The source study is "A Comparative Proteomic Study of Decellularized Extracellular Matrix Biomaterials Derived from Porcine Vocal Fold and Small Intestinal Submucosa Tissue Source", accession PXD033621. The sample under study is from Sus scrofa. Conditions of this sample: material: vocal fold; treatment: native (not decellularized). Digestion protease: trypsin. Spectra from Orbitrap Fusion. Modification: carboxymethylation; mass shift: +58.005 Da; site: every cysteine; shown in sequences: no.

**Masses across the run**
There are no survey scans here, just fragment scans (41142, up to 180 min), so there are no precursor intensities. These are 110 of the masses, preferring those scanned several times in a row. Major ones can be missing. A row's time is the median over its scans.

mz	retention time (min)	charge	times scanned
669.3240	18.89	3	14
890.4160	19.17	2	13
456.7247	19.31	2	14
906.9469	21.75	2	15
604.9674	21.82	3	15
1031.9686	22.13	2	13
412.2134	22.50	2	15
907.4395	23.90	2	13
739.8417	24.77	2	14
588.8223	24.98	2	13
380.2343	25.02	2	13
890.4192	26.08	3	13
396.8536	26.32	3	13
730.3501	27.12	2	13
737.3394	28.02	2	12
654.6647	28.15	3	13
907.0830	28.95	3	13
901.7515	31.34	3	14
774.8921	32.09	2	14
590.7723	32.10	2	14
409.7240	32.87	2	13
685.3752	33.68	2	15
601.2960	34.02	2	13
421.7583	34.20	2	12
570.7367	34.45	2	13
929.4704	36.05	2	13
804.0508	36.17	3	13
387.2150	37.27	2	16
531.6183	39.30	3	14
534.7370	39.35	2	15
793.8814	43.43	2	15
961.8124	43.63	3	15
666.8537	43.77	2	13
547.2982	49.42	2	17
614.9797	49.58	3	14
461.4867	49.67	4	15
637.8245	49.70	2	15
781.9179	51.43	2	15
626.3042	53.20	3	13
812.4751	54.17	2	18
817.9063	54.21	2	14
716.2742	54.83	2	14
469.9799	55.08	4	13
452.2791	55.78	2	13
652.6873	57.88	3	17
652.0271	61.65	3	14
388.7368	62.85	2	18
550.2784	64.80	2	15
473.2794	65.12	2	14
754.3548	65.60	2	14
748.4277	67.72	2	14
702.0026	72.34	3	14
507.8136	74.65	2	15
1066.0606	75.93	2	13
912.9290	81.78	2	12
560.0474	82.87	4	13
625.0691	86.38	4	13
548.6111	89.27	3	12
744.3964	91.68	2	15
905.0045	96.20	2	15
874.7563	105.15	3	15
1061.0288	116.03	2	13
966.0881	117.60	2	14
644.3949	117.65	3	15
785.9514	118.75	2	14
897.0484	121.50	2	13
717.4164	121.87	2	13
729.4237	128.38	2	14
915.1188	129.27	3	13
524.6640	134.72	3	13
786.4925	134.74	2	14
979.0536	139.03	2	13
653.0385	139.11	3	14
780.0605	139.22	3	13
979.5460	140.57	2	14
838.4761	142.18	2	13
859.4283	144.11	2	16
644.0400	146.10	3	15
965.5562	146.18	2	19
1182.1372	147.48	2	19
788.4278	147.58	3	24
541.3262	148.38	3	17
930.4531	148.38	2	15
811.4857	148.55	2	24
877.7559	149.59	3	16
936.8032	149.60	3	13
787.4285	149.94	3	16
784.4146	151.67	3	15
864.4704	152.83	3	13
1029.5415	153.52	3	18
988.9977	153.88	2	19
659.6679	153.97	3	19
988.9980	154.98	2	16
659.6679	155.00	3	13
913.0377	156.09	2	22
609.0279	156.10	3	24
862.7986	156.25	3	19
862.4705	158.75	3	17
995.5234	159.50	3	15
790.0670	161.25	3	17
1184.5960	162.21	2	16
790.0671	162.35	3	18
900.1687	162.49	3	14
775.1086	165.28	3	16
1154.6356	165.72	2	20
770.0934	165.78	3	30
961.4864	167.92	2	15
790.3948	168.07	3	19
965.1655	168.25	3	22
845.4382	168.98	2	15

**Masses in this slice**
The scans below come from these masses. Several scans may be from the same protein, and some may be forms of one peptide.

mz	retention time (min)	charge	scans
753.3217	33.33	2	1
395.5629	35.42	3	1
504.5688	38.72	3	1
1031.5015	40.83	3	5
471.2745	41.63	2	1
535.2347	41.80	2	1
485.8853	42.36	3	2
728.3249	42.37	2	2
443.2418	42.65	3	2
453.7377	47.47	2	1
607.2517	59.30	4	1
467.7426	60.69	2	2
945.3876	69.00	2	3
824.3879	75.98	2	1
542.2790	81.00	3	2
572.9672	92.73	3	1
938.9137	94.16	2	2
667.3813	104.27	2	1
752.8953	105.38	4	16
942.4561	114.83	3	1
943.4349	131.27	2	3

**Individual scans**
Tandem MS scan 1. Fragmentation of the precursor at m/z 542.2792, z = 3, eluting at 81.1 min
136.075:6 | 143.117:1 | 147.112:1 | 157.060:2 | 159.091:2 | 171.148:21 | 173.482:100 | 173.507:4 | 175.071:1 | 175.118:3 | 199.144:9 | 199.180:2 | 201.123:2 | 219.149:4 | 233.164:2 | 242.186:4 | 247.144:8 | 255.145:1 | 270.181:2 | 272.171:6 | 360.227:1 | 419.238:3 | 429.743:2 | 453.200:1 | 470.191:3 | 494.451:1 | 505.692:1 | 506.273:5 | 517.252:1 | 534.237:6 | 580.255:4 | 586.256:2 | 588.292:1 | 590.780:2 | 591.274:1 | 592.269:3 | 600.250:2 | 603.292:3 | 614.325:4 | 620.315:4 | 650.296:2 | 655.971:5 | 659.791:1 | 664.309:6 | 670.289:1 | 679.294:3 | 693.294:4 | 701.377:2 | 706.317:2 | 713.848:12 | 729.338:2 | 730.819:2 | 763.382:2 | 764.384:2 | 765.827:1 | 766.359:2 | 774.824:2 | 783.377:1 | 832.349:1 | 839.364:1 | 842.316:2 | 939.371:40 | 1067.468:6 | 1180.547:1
Ions assigned: 175.12 -> y1 +R; 580.26 -> y4 +PFC; 842.32 -> y6 +TC; 939.37 -> y7 +P; 470.19 -> y7++; 1067.47 -> y8 +K; 534.24 -> y8++; 1180.55 -> y9 +I; 590.78 -> y9++; 664.31 -> y10++ +F; 713.85 -> y11++ +V; 763.38 -> y12++ +V; 199.14 -> b2 +VV; 171.15 -> a2; 360.23 -> int(VFI)
Match: VVVFIKPTCPFCR (confidence 99%)
From: Glutaredoxin-1 (GLRX, P12309)

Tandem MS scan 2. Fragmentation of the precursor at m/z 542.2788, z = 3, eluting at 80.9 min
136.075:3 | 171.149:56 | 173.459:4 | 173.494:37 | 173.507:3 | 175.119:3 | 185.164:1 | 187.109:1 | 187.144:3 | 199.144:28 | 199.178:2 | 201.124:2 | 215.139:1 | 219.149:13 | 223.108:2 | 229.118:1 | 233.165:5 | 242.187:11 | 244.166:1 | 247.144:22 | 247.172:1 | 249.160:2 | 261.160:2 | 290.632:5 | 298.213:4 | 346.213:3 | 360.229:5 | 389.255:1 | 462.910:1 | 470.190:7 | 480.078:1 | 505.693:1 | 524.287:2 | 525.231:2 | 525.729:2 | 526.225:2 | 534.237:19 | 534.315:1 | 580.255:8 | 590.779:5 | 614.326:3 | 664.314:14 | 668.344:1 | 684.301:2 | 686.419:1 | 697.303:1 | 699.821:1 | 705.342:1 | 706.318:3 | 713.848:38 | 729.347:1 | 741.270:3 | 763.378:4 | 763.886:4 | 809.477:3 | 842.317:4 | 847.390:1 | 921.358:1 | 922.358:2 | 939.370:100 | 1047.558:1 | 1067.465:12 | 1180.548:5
The same precursor as scan 1 and at about the same time. Shared peaks include that scan's y7++, y8, y8++, y9, y9++, y10++, y11++ and y12++.
Ions assigned: 175.12 -> y1 +R; 580.26 -> y4 +PFC; 290.63 -> y4++; 741.27 -> y5 +C; 842.32 -> y6 +T; 939.37 -> y7 +P; 470.19 -> y7++; 1067.47 -> y8 +K; 534.24 -> y8++; 1180.55 -> y9 +I; 590.78 -> y9++; 664.31 -> y10++ +F; 713.85 -> y11++ +V; 763.38 -> y12++ +V; 199.14 -> b2 +VV; 298.21 -> b3 +V; 921.36 -> y7-H2O; 525.23 -> y8-H2O++; 171.15 -> a2; 219.15 -> int(VF-CO); 233.17 -> int(FI-CO); 242.19 -> int(IK); 247.14 -> int(VF); 261.16 -> int(FI); 346.21 -> int(VVF); 360.23 -> int(VFI); 389.26 -> int(FIK); 763.89 -> y12++ M+1
Match: VVVFIKPTCPFCR (confidence 99%)
From: Glutaredoxin-1 (GLRX, P12309)

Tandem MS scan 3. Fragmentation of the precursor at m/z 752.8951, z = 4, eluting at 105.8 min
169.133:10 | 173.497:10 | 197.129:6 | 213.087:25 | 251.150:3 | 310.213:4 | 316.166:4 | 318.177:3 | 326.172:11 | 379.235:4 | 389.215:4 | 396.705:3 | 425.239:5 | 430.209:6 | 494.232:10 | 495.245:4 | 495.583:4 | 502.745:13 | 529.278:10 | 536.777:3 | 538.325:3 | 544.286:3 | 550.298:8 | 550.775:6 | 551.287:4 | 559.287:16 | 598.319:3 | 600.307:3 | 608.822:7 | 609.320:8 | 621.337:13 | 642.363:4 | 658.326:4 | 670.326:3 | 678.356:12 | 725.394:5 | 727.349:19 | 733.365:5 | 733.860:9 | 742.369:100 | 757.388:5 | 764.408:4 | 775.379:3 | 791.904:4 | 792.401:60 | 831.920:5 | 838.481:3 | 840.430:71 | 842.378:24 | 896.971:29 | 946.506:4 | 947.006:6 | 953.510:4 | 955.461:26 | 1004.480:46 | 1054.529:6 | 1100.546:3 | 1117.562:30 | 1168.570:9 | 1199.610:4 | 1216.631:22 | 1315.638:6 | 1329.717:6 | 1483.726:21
Ions assigned: no ion series assigned
Match: none found

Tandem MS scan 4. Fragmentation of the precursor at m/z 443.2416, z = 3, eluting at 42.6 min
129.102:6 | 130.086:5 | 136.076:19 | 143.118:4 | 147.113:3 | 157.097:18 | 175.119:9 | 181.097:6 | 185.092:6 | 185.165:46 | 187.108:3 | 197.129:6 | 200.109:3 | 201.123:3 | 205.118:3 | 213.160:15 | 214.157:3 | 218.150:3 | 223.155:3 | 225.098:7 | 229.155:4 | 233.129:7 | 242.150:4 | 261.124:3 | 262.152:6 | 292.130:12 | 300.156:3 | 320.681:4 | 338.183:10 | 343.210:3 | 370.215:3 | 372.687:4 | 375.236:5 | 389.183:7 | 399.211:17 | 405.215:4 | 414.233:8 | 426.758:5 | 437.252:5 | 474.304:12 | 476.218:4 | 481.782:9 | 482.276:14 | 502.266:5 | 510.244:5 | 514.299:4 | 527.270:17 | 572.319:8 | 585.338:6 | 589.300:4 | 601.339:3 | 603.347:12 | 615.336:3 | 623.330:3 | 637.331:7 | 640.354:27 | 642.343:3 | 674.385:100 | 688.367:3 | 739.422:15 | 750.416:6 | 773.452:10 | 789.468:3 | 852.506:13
Ions assigned: 175.12 -> y1 +R; 262.15 -> y2 +S; 399.21 -> y3 +H; 200.11 -> y3++; 527.27 -> y4 +Q; 640.35 -> y5 +L; 320.68 -> y5++; 739.42 -> y6 +V; 370.22 -> y6++; 852.51 -> y7 +L; 426.76 -> y7++; 572.32 -> y9++ +YQ; 414.23 -> y10+++ +P; 185.09 -> b2 +SP; 476.22 -> b4 +YQ; 589.30 -> b5 +L; 688.37 -> b6 +V; 510.24 -> y4-NH3; 623.33 -> y5-NH3; 481.78 -> y8-H2O++; 482.28 -> y8-NH3++; 157.10 -> a2; 389.18 -> int(PYQ); 405.22 -> int(YQL); 502.27 -> int(PYQL); 601.34 -> int(PYQLV); 136.08 -> immonium Y
Match: SPYQLVLQHSR (confidence 99%)
From: Transforming growth factor-beta-induced protein ig-h3 (TGFBI, O11780)

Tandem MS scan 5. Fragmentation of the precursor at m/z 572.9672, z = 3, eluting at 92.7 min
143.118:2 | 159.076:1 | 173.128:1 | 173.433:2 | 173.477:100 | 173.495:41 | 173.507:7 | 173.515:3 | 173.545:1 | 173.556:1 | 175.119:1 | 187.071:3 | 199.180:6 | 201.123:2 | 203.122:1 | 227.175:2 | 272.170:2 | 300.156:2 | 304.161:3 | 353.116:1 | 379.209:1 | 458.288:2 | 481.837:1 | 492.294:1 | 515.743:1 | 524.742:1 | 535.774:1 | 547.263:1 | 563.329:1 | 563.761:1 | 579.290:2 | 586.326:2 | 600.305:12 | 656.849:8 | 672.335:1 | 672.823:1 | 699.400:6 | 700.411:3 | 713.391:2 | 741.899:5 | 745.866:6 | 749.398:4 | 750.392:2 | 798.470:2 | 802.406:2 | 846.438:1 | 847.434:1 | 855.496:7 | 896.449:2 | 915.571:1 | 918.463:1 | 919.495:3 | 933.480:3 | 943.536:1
Ions assigned: 175.12 -> y1 +R; 272.17 -> y2 +P; 846.44 -> y8; 933.48 -> y9 +S; 535.77 -> y10++ +H; 579.29 -> y11++ +S; 672.34 -> y12++ +W; 745.87 -> y13++ +F; 802.41 -> y14++ +L; 227.18 -> b2 +LL; 199.18 -> a2; 847.43 -> y8 M+1
Match: LLFWSHSFGGAIEPR (confidence 90%)
From: Vitronectin (VTN, P48819)

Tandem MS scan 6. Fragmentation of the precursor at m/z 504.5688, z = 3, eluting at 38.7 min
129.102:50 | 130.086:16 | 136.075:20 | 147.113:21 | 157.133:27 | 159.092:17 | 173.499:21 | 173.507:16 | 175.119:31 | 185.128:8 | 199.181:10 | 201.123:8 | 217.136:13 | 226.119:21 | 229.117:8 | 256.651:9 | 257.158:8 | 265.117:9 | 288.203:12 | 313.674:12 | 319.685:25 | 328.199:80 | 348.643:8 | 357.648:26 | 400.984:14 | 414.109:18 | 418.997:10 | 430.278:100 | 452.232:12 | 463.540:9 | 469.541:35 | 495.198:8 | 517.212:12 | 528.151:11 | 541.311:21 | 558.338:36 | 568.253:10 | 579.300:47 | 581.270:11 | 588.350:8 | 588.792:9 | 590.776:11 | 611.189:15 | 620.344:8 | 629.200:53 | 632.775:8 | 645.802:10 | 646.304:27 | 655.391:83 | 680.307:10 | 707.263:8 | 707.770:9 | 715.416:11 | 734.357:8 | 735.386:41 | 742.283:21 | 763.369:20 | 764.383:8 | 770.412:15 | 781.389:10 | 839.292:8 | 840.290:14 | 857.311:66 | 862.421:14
Ions assigned: 175.12 -> y1 +R; 430.28 -> y4 +GVV; 558.34 -> y5 +Q; 655.39 -> y6 +P; 328.20 -> y6++; 770.41 -> y7 +D; 414.11 -> b3 +DCH; 528.15 -> b4 +N; 629.20 -> b5 +T; 742.28 -> b6 +L; 857.31 -> b7 +D; 257.16 -> y2-NH3; 541.31 -> y5-NH3; 319.69 -> y6-NH3++; 611.19 -> b5-H2O; 840.29 -> b7-NH3; 201.12 -> int(LD-CO); 226.12 -> int(PQ); 229.12 -> int(LD)
Match: DCHNTLDPQGVVR (confidence 99%)
From: Fc gamma binding protein (FCGBP, A0A8D1ZJ65)

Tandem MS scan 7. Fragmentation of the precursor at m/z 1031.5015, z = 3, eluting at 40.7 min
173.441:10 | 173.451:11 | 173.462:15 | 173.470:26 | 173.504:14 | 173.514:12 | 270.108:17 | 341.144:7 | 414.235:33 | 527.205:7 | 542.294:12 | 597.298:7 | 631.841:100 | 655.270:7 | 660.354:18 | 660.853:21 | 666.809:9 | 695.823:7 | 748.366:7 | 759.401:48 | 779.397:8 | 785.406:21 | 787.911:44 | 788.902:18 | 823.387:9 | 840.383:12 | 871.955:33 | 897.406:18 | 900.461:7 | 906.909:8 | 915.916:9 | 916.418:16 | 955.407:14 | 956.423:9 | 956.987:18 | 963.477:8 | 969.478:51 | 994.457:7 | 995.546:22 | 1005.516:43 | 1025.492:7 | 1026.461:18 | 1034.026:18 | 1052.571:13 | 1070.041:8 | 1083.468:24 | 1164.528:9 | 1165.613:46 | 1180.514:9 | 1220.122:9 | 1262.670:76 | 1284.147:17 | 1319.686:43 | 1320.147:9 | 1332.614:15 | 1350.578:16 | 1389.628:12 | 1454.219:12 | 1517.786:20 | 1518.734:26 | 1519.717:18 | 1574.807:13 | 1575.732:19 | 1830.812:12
Ions assigned: no ion series assigned
Match: no peptide assigned

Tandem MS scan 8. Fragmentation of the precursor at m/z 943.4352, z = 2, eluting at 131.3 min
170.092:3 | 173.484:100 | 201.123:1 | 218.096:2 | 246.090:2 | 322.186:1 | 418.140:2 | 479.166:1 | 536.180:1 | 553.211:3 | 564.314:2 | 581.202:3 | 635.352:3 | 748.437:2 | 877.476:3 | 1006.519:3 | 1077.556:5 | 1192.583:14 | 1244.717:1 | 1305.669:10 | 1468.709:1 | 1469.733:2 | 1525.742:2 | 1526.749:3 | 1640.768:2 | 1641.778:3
Ions assigned: 322.19 -> y2 +FR; 564.31 -> y4 +EI; 635.35 -> y5 +A; 748.44 -> y6 +L; 877.48 -> y7 +E; 1006.52 -> y8 +E; 1077.56 -> y9 +A; 1192.58 -> y10 +D; 1305.67 -> y11 +I; 1525.74 -> y13 +GY; 1640.77 -> y14 +D; 246.09 -> b2 +NM; 418.14 -> b4 +DG; 581.20 -> b5 +Y; 218.10 -> a2; 553.21 -> a5; 1526.75 -> y13 M+1; 1641.78 -> y14 M+1
Match: NMDGYIDAEELAEIFR (confidence 99%)
From: Troponin C, skeletal muscle (TNNC2, P02587)

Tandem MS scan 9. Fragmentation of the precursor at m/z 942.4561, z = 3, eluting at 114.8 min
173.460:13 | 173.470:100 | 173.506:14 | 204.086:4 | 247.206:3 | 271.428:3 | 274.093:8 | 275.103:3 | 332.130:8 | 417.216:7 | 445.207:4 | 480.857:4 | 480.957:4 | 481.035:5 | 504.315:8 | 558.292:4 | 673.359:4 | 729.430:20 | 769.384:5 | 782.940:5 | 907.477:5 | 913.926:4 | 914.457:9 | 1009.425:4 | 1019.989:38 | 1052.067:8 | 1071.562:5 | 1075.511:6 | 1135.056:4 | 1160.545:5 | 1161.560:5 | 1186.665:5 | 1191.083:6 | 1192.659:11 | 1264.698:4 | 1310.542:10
Ions assigned: 504.32 -> y4; 729.43 -> y6 +PQ; 1019.99 -> y19++; 1191.08 -> y22++ +LTQ; 275.10 -> b2 +LC; 332.13 -> b3 +G; 445.21 -> b4 +I; 558.29 -> b5 +L; 1075.51 -> y20-NH3++; 769.38 -> b7-H2O; 417.22 -> a4
Match: LCGILTQPN(deam)GPFAACHGALDPQPFLK (confidence 90%)
From: Fc gamma binding protein (FCGBP, A0A8D1ZJ65)

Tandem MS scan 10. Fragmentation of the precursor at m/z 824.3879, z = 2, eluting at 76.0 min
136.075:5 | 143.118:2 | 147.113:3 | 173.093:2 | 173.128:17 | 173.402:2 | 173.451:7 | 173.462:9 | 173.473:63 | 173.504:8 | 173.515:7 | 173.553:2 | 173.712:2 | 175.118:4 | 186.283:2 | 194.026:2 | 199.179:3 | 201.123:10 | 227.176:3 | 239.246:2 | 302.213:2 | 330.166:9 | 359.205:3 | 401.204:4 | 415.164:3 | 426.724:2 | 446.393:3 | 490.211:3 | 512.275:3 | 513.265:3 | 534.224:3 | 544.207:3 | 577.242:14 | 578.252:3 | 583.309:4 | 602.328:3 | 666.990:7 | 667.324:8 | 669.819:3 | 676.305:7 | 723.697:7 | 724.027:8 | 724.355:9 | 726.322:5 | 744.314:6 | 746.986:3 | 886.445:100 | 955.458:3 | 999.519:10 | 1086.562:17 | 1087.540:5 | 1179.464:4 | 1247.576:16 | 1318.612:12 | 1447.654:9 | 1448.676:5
Ions assigned: 175.12 -> y1 +R; 490.21 -> y4 +GPC; 577.24 -> y5 +S; 676.31 -> y6 +V; 886.45 -> y8 +PI; 1086.56 -> y10 +SL; 1247.58 -> y11 +C; 1318.61 -> y12 +A; 1447.65 -> y13 +E; 201.12 -> b2 +TV; 330.17 -> b3 +E; 401.20 -> b4 +A; 544.21 -> b5-H2O; 173.13 -> a2
Match: TVEACSLPIVSGPCR (confidence 99%)
From: Protein AMBP (AMBP, P04366)

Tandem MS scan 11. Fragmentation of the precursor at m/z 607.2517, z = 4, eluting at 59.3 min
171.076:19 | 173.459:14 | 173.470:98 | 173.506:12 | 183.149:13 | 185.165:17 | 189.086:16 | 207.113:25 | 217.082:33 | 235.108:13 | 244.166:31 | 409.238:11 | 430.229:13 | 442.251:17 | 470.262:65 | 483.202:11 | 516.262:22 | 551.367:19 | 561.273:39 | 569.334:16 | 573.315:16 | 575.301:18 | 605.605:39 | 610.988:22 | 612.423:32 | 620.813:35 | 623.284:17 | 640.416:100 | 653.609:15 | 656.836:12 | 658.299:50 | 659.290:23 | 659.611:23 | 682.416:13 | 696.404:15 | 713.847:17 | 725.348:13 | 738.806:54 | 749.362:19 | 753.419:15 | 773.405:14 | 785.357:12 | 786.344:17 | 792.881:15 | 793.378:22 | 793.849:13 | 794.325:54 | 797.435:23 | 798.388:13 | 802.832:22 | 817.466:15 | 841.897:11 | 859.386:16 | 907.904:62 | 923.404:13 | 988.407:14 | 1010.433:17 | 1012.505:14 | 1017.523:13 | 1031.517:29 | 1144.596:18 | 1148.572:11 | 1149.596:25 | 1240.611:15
Ions assigned: 623.28 -> y5; 786.34 -> y6 +Y; 923.40 -> y7 +H; 1010.43 -> y8 +S; 658.30 -> y11++ +PAH; 738.81 -> y12++ +C; 802.83 -> y13++ +Q; 859.39 -> y14++ +L; 907.90 -> y15++ +P; 605.61 -> y15+++; 988.41 -> y16++ +C; 217.08 -> b2 +TD; 794.33 -> y13-NH3++; 189.09 -> a2
Match: TDSFCPLQCPAHSHYSVCTR (confidence 99%)
From: Fc gamma binding protein (FCGBP, A0A8D1ZJ65)

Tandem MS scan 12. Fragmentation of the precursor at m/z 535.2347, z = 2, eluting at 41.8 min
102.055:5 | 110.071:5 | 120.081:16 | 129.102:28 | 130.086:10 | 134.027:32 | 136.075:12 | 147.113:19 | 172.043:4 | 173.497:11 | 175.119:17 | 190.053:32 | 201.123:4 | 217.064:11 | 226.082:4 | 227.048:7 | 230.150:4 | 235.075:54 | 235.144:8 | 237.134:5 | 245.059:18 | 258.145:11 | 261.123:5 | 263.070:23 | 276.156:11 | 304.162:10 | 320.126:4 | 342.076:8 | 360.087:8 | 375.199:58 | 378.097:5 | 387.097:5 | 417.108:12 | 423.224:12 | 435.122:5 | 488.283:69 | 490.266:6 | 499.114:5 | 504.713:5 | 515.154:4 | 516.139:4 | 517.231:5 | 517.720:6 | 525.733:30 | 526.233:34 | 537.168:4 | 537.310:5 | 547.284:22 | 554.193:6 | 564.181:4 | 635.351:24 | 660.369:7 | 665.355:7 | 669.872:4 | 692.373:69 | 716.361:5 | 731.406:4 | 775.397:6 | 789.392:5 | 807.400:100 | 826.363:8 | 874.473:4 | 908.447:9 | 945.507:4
Ions assigned: 175.12 -> y1 +R; 304.16 -> y2 +E; 375.20 -> y3 +A; 488.28 -> y4 +I; 635.35 -> y5 +F; 692.37 -> y6 +G; 807.40 -> y7 +D; 908.45 -> y8 +T; 263.07 -> b2 +CT; 378.10 -> b3 +D; 435.12 -> b4 +G; 789.39 -> y7-H2O; 245.06 -> b2-H2O; 360.09 -> b3-H2O; 417.11 -> b4-H2O; 564.18 -> b5-H2O; 134.03 -> a1; 235.08 -> a2; 526.23 -> precursor-H2O++; 320.13 -> int(DGF); 102.06 -> immonium E; 120.08 -> immonium F
Match: CTDGFIAER (confidence 99%)
From: Vitronectin (VTN, P48819)
Another precursor seems to contribute: TKPYIQVDIGGGQTK [z=3] - 147.11 -> y1; 230.15 -> b2; 490.27 -> b4; 547.28 -> y6; 660.37 -> y7; 731.41 -> b6; 775.40 -> y8; 945.51 -> b8

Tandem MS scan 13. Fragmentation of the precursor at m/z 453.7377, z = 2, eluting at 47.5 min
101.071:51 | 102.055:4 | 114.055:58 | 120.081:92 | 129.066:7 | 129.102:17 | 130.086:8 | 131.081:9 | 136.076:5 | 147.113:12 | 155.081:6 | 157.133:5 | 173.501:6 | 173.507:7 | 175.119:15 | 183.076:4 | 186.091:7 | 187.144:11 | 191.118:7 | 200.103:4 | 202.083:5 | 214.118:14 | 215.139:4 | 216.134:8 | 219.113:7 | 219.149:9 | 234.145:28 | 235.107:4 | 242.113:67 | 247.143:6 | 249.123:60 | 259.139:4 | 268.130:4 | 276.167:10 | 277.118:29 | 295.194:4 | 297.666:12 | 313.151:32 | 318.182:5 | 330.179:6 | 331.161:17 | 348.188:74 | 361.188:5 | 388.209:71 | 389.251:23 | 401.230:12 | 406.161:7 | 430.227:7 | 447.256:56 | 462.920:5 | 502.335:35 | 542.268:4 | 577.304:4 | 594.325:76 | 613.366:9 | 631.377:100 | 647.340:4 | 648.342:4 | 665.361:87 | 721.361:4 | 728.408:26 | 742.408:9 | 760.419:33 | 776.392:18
Ions assigned: 147.11 -> y1 +K; 234.15 -> y2 +S; 348.19 -> y3 +N; 447.26 -> y4 +V; 594.33 -> y5 +F; 297.67 -> y5++; 665.36 -> y6 +A; 114.06 -> b1 +(ac)-A; 242.11 -> b2 +Q; 313.15 -> b3 +A; 129.10 -> y1-H2O; 130.09 -> y1-NH3; 216.13 -> y2-H2O; 330.18 -> y3-H2O; 331.16 -> y3-NH3; 430.23 -> y4-NH3; 577.30 -> y5-NH3; 648.34 -> y6-NH3; 776.39 -> y7-NH3; 388.21 -> y7-H2O++; 214.12 -> a2; 191.12 -> int(AF-CO); 200.10 -> int(QA); 202.08 -> int(NS); 219.11 -> int(AF); 219.15 -> int(FV-CO); 247.14 -> int(FV); 318.18 -> int(AFV); 361.19 -> int(FVN); 101.07 -> immonium Q; 120.08 -> immonium F
Match: (ac)-AQAFVNSK (confidence 99%)
From: Glutaredoxin-1 (GLRX, P12309)

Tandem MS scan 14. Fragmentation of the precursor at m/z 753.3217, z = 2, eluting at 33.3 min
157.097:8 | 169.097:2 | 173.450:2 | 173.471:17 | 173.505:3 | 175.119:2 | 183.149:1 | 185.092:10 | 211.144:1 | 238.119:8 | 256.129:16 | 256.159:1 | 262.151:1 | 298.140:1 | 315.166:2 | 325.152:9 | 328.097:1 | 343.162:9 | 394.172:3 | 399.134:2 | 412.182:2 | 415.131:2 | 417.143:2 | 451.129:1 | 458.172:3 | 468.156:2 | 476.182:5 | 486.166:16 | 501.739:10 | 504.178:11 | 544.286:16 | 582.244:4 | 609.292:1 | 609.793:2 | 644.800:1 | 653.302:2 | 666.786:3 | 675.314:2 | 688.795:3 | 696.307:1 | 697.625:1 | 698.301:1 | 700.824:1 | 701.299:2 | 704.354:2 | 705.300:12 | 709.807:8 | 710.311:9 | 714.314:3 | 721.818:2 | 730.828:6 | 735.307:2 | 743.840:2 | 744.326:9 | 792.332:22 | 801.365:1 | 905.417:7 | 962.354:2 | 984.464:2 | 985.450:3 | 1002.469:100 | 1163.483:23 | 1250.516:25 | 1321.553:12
Ions assigned: 175.12 -> y1 +R; 262.15 -> y2 +S; 544.29 -> y5 +PAN; 705.30 -> y6 +C; 792.33 -> y7 +S; 905.42 -> y8 +L; 1002.47 -> y9 +P; 501.74 -> y9++; 1163.48 -> y10 +C; 582.24 -> y10++; 1250.52 -> y11 +S; 1321.55 -> y12 +A; 709.81 -> y13++ +P; 185.09 -> b2 +SP; 256.13 -> b3 +A; 343.16 -> b4 +S; 504.18 -> b5 +C; 714.31 -> b7 +PL; 962.35 -> b9 +SC; 984.46 -> y9-H2O; 985.45 -> y9-NH3; 701.30 -> y13-NH3++; 238.12 -> b3-H2O; 325.15 -> b4-H2O; 486.17 -> b5-H2O; 696.31 -> b7-H2O; 157.10 -> a2; 315.17 -> a4; 476.18 -> a5; 169.10 -> int(PA); 183.15 -> int(PL-CO); 211.14 -> int(PL); 417.14 -> int(PASC); 710.31 -> y13++ M+1
Match: SPASCPLSCPANSR (confidence 99%)
From: Fc gamma binding protein (FCGBP, A0A8D1ZJ65)

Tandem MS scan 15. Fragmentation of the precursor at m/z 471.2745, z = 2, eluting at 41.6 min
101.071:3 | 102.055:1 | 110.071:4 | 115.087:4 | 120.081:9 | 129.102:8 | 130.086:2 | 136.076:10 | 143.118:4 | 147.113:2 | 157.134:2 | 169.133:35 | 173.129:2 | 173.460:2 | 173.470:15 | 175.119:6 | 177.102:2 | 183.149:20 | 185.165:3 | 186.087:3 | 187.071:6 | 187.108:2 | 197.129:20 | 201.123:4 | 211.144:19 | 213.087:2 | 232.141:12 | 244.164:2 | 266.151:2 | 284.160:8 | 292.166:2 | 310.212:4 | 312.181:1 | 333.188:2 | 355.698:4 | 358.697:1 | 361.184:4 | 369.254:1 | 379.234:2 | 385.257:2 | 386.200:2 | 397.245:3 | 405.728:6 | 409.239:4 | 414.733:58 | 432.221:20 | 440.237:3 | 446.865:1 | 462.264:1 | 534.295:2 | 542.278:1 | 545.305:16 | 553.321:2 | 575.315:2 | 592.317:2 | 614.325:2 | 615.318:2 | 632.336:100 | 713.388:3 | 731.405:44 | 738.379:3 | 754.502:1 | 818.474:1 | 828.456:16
Ions assigned: 175.12 -> y1 +R; 232.14 -> y2 +G; 361.18 -> y3 +E; 432.22 -> y4 +A; 545.31 -> y5 +L; 632.34 -> y6 +S; 731.41 -> y7 +V; 828.46 -> y8 +P; 414.73 -> y8++; 211.14 -> b2 +LP; 310.21 -> b3 +V; 397.25 -> b4 +S; 614.33 -> y6-H2O; 713.39 -> y7-H2O; 405.73 -> y8-H2O++; 379.23 -> b4-H2O; 183.15 -> a2; 462.26 -> precursor-H2O++; 169.13 -> int(PV-CO); 173.13 -> int(SL-CO); 187.07 -> int(EG); 187.11 -> int(VS); 197.13 -> int(PV); 201.12 -> int(SL); 266.15 -> int(PVS-H2O); 284.16 -> int(PVS); 102.06 -> immonium E
Match: LPVSLAEGR (confidence 99%)
From: Fc gamma binding protein (FCGBP, A0A8D1ZJ65)

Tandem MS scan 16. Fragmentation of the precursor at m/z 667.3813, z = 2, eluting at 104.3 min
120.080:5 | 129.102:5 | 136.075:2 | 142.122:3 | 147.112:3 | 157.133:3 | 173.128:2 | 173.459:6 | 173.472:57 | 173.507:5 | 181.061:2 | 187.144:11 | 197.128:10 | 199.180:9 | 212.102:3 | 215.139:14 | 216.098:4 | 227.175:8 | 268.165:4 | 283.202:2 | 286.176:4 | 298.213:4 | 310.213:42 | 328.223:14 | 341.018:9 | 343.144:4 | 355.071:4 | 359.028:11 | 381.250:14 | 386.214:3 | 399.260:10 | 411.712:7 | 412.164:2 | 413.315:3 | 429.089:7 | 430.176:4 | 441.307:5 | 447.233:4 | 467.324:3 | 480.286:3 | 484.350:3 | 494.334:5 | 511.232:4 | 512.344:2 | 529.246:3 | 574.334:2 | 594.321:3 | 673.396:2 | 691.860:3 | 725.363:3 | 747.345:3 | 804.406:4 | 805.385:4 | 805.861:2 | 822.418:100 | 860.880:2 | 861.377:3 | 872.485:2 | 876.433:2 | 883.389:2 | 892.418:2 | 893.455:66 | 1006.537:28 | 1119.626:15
Ions assigned: 147.11 -> y1 +K; 480.29 -> y4 +SVF; 594.32 -> y5 +N; 725.36 -> y6 +M; 822.42 -> y7 +P; 411.71 -> y7++; 893.46 -> y8 +A; 447.23 -> y8++; 1006.54 -> y9 +L; 1119.63 -> y10 +L; 215.14 -> b2 +LT; 328.22 -> b3 +L; 441.31 -> b4 +L; 512.34 -> b5 +A; 129.10 -> y1-H2O; 804.41 -> y7-H2O; 805.39 -> y7-NH3; 876.43 -> y8-NH3; 197.13 -> b2-H2O; 310.21 -> b3-H2O; 494.33 -> b5-H2O; 187.14 -> a2; 413.32 -> a4; 484.35 -> a5; 199.18 -> int(LL-CO); 227.18 -> int(LL); 298.21 -> int(LLA); 343.14 -> int(PMN); 399.26 -> int(TLLA); 430.18 -> int(PMNS); 529.25 -> int(PMNSV); 120.08 -> immonium F
Match: LTLLAPMNSVFK (confidence 99%)
From: Transforming growth factor-beta-induced protein ig-h3 (TGFBI, O11780)

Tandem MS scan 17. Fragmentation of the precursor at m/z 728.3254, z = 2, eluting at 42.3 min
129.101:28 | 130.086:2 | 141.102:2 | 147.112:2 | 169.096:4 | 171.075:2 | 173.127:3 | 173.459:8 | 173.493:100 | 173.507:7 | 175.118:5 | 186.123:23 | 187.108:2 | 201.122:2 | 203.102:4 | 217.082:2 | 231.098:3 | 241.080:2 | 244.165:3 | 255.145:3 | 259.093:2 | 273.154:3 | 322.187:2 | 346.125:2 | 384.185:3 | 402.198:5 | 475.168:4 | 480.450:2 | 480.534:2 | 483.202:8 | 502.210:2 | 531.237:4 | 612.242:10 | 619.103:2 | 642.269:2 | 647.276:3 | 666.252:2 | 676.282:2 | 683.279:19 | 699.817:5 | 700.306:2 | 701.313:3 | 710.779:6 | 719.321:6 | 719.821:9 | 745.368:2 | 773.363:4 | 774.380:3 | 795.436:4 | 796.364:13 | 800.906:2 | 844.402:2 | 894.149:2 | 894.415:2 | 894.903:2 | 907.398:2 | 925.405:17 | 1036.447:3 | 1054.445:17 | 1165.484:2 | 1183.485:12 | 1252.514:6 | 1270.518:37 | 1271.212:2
Ions assigned: 175.12 -> y1 +R; 322.19 -> y2 +F; 483.20 -> y3 +C; 612.24 -> y4 +E; 683.28 -> y5 +A; 796.36 -> y6 +L; 925.41 -> y7 +E; 1054.45 -> y8 +E; 1183.49 -> y9 +E; 1270.52 -> y10 +S; 699.82 -> y11++ +K; 186.12 -> b2 +GK; 273.15 -> b3 +S; 402.20 -> b4 +E; 531.24 -> b5 +E; 773.36 -> b7 +EL; 844.40 -> b8 +A; 666.25 -> y5-NH3; 907.40 -> y7-H2O; 1036.45 -> y8-H2O; 1165.48 -> y9-H2O; 1252.51 -> y10-H2O; 169.10 -> b2-NH3; 255.15 -> b3-H2O; 384.19 -> b4-H2O; 642.27 -> b6-H2O; 745.37 -> a7; 719.32 -> precursor-H2O++; 217.08 -> int(SE); 231.10 -> int(EE-CO); 241.08 -> int(EE-H2O); 259.09 -> int(EE); 346.13 -> int(SEE); 475.17 -> int(SEEE); 719.82 -> precursor-H2O++ M+1
Match: GKSEEELAECFR (confidence 99%)
From: Troponin C, skeletal muscle (TNNC2, P02587)

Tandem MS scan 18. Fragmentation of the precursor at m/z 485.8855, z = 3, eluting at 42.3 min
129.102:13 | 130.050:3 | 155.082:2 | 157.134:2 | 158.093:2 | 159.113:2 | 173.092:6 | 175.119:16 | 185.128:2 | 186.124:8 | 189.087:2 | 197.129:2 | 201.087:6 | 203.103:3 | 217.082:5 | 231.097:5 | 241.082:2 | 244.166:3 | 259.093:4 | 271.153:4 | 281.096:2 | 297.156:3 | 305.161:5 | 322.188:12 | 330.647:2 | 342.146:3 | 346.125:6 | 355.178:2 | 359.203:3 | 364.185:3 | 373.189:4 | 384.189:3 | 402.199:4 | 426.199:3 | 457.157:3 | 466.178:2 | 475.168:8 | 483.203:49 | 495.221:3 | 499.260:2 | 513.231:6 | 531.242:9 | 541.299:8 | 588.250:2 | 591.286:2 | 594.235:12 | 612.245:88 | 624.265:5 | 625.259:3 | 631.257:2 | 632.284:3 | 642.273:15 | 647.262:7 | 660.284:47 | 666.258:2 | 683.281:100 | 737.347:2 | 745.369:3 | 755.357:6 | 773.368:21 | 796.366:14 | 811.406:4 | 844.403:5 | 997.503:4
Same neutral mass as scan 17, at another charge and at about the same time. Shared peaks include that scan's b7, b8, y1, y2, y3, y4, y5 and y6.
Ions assigned: 175.12 -> y1 +R; 322.19 -> y2 +F; 483.20 -> y3 +C; 612.25 -> y4 +E; 683.28 -> y5 +A; 342.15 -> y5++; 796.37 -> y6 +L; 186.12 -> b2 +GK; 402.20 -> b4 +SE; 531.24 -> b5 +E; 660.28 -> b6 +E; 330.65 -> b6++; 773.37 -> b7 +L; 844.40 -> b8 +A; 158.09 -> y1-NH3; 305.16 -> y2-NH3; 466.18 -> y3-NH3; 594.24 -> y4-H2O; 666.26 -> y5-NH3; 384.19 -> b4-H2O; 513.23 -> b5-H2O; 642.27 -> b6-H2O; 755.36 -> b7-H2O; 745.37 -> a7; 157.13 -> int(LA-CO); 173.09 -> int(AE-CO); 185.13 -> int(LA); 189.09 -> int(SE-CO); 201.09 -> int(AE); 217.08 -> int(SE); 231.10 -> int(EE-CO); 241.08 -> int(EE-H2O); 259.09 -> int(EE); 346.13 -> int(SEE); 475.17 -> int(SEEE)
Match: GKSEEELAECFR (confidence 98%)
From: Troponin C, skeletal muscle (TNNC2, P02587)

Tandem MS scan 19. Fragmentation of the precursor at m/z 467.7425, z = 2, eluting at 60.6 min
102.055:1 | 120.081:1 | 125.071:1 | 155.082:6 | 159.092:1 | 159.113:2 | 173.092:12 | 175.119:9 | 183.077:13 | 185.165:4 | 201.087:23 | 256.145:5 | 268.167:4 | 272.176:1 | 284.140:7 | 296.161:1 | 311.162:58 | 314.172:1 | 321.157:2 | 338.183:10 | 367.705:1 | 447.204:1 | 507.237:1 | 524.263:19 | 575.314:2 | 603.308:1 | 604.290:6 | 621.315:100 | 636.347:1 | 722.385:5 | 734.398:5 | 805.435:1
Ions assigned: 175.12 -> y1 +R; 338.18 -> y2 +Y; 524.26 -> y3 +W; 621.32 -> y4 +P; 311.16 -> y4++; 734.40 -> y5 +I; 367.71 -> y5++; 805.44 -> y6 +A; 201.09 -> b2 +EA; 314.17 -> b3 +I; 321.16 -> y2-NH3; 507.24 -> y3-NH3; 603.31 -> y4-H2O; 604.29 -> y4-NH3; 183.08 -> b2-H2O; 296.16 -> b3-H2O; 102.06 -> a1; 173.09 -> a2; 256.15 -> int(PW-CO); 284.14 -> int(PW); 447.20 -> int(PWY); 159.09 -> immonium W
Match: EAIPWYR (confidence 99%)
From: Fc gamma binding protein (FCGBP, A0A8D1ZJ65)

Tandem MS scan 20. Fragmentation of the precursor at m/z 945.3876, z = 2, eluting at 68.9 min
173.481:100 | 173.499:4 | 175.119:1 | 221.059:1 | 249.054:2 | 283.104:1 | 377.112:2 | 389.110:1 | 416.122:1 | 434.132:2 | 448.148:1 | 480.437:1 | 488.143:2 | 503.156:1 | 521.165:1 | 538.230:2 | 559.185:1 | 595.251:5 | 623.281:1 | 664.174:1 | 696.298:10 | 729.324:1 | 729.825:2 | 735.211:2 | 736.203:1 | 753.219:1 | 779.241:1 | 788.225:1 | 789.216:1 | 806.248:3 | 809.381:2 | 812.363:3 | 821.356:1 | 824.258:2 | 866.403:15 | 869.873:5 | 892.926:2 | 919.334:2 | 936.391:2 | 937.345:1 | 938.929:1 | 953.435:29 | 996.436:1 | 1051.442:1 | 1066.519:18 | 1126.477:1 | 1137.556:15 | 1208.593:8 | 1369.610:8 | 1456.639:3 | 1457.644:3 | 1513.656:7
Ions assigned: 175.12 -> y1 +R; 538.23 -> y4 +CTT; 595.25 -> y5 +G; 696.30 -> y6 +T; 809.38 -> y7 +L; 866.40 -> y8 +G; 953.44 -> y9 +S; 1066.52 -> y10 +L; 1137.56 -> y11 +A; 1208.59 -> y12 +A; 1369.61 -> y13 +C; 1456.64 -> y14 +S; 1513.66 -> y15 +G; 821.36 -> y16++ +Q; 249.05 -> b2 +SC; 377.11 -> b3 +Q; 434.13 -> b4 +G; 521.17 -> b5 +S; 753.22 -> b7 +CA; 824.26 -> b8 +A; 937.35 -> b9 +L; 812.36 -> y16-H2O++; 416.12 -> b4-H2O; 503.16 -> b5-H2O; 664.17 -> b6-H2O; 735.21 -> b7-H2O; 806.25 -> b8-H2O; 919.33 -> b9-H2O; 221.06 -> a2; 1457.64 -> y14 M+1
Match: SCQGSCAALSGLTGCTTR (confidence 99%)
From: Fc gamma binding protein (FCGBP, A0A8D1ZJ65)

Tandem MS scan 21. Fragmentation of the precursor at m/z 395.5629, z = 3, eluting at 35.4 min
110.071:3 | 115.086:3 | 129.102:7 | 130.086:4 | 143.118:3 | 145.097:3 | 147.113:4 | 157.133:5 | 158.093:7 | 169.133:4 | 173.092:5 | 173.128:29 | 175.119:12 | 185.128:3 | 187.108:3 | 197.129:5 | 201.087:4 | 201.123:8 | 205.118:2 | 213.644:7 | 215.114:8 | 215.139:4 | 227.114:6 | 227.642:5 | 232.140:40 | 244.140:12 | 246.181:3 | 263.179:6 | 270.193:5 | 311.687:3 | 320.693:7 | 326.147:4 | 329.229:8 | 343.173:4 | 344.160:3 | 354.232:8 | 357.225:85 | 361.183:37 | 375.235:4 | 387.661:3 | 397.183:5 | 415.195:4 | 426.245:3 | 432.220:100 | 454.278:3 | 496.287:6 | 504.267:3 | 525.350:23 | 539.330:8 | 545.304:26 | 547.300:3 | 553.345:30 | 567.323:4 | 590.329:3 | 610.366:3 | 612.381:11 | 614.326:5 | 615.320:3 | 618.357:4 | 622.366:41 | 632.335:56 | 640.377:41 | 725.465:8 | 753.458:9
Relative to scan 15, this peptide measures about 243.13 Da heavier. Shared peaks include that scan's y1, y2, y3, y4, y5 and y6. Shifted by that mass: that scan's b2 to 454.28 (b4 here), b3 to 553.35 (b5 here), b4 to 640.38 (b6 here).
Ions assigned: 175.12 -> y1 +R; 232.14 -> y2 +G; 361.18 -> y3 +E; 432.22 -> y4 +A; 545.30 -> y5 +L; 632.34 -> y6 +S; 244.14 -> b2 +SR; 357.23 -> b3 +L; 454.28 -> b4 +P; 227.64 -> b4++; 553.35 -> b5 +V; 640.38 -> b6 +S; 320.69 -> b6++; 753.46 -> b7 +L; 158.09 -> y1-NH3; 215.11 -> y2-NH3; 343.17 -> y3-H2O; 344.16 -> y3-NH3; 415.20 -> y4-NH3; 614.33 -> y6-H2O; 227.11 -> b2-NH3; 622.37 -> b6-H2O; 311.69 -> b6-H2O++; 329.23 -> a3; 525.35 -> a5; 612.38 -> a6; 725.47 -> a7; 157.13 -> int(LA-CO); 169.13 -> int(PV-CO); 173.09 -> int(AE-CO); 173.13 -> int(SL-CO); 185.13 -> int(LA); 187.11 -> int(VS); 197.13 -> int(PV); 201.09 -> int(AE); 201.12 -> int(SL); 270.19 -> int(RL)
Match: SRLPVSLAEGR (confidence 99%)
From: Fc gamma binding protein (FCGBP, A0A8D1ZJ65)

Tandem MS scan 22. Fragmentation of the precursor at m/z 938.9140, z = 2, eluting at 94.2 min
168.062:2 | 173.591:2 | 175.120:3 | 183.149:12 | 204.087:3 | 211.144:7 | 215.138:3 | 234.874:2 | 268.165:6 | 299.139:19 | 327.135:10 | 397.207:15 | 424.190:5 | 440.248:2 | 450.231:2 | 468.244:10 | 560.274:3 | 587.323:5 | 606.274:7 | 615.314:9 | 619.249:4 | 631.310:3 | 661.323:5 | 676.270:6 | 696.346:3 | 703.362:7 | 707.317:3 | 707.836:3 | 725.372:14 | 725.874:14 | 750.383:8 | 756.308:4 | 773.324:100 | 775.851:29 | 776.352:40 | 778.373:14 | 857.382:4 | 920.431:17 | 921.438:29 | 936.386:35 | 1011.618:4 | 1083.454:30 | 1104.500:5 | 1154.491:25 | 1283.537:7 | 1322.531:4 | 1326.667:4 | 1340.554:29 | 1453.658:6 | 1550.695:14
Ions assigned: 175.12 -> y1 +R; 619.25 -> y5; 676.27 -> y6 +G; 773.32 -> y7 +P; 936.39 -> y8 +Y; 1083.45 -> y9 +F; 1154.49 -> y10 +A; 1283.54 -> y11 +E; 1340.55 -> y12 +G; 1550.70 -> y14 +PL; 775.85 -> y14++; 857.38 -> y15++ +Y; 327.14 -> b2 +YY; 424.19 -> b3 +P; 1104.50 -> b9; 776.35 -> b7-H2O; 299.14 -> a2; 183.15 -> int(PL-CO); 211.14 -> int(PL); 268.17 -> int(PLG); 397.21 -> int(PLGE); 468.24 -> int(PLGEA); 615.31 -> int(PLGEAF)
Match: YYPLGEAFYPGPECGR (confidence 99%)
From: Fc gamma binding protein (FCGBP, A0A8D1ZJ65)

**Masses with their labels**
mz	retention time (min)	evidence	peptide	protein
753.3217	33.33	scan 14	SPASCPLSCPANSR	FCGBP
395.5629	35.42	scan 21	SRLPVSLAEGR	FCGBP
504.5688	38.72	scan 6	DCHNTLDPQGVVR	FCGBP
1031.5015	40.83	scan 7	unassigned	-
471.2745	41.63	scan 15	LPVSLAEGR	FCGBP
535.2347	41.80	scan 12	CTDGFIAER	VTN
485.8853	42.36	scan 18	GKSEEELAECFR	TNNC2
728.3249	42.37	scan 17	GKSEEELAECFR	TNNC2
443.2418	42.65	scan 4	SPYQLVLQHSR	TGFBI
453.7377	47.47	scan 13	(ac)-AQAFVNSK	GLRX
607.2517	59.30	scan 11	TDSFCPLQCPAHSHYSVCTR	FCGBP
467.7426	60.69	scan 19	EAIPWYR	FCGBP
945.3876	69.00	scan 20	SCQGSCAALSGLTGCTTR	FCGBP
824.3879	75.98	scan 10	TVEACSLPIVSGPCR	AMBP
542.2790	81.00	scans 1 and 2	VVVFIKPTCPFCR	GLRX
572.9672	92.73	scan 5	LLFWSHSFGGAIEPR	VTN
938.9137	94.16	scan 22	YYPLGEAFYPGPECGR	FCGBP
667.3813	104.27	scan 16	LTLLAPMNSVFK	TGFBI
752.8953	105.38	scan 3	unassigned	-
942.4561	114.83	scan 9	LCGILTQPN(deam)GPFAACHGALDPQPFLK	FCGBP
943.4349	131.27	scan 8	NMDGYIDAEELAEIFR	TNNC2

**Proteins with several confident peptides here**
- Scans 1, 2 and 13: 2 peptides of Glutaredoxin-1 (GLRX, P12309). These scans cover residues 2-9 and 15-27 of its 106 residues.
- Scans 4 and 16: 2 peptides of Transforming growth factor-beta-induced protein ig-h3 (TGFBI, O11780). These scans cover residues 28-38 and 410-421 of its 683 residues.
- Scans 5 and 12: 2 peptides of Vitronectin (VTN, P48819). These scans cover residues 28-36 and 296-310 of its 459 residues.
- Scans 6, 9, 11, 14, 15, 19, 20, 21 and 22: 9 peptides of Fc gamma binding protein (FCGBP, A0A8D1ZJ65). These scans cover residues 114-124, 230-255, 294-307, 634-646, 1954-1969, 2267-2304 and 2424-2430 of its 2559 residues.
- Scans 8, 17 and 18: 2 peptides of Troponin C, skeletal muscle (TNNC2, P02587). These scans cover residues 89-100 and 105-120 of its 159 residues.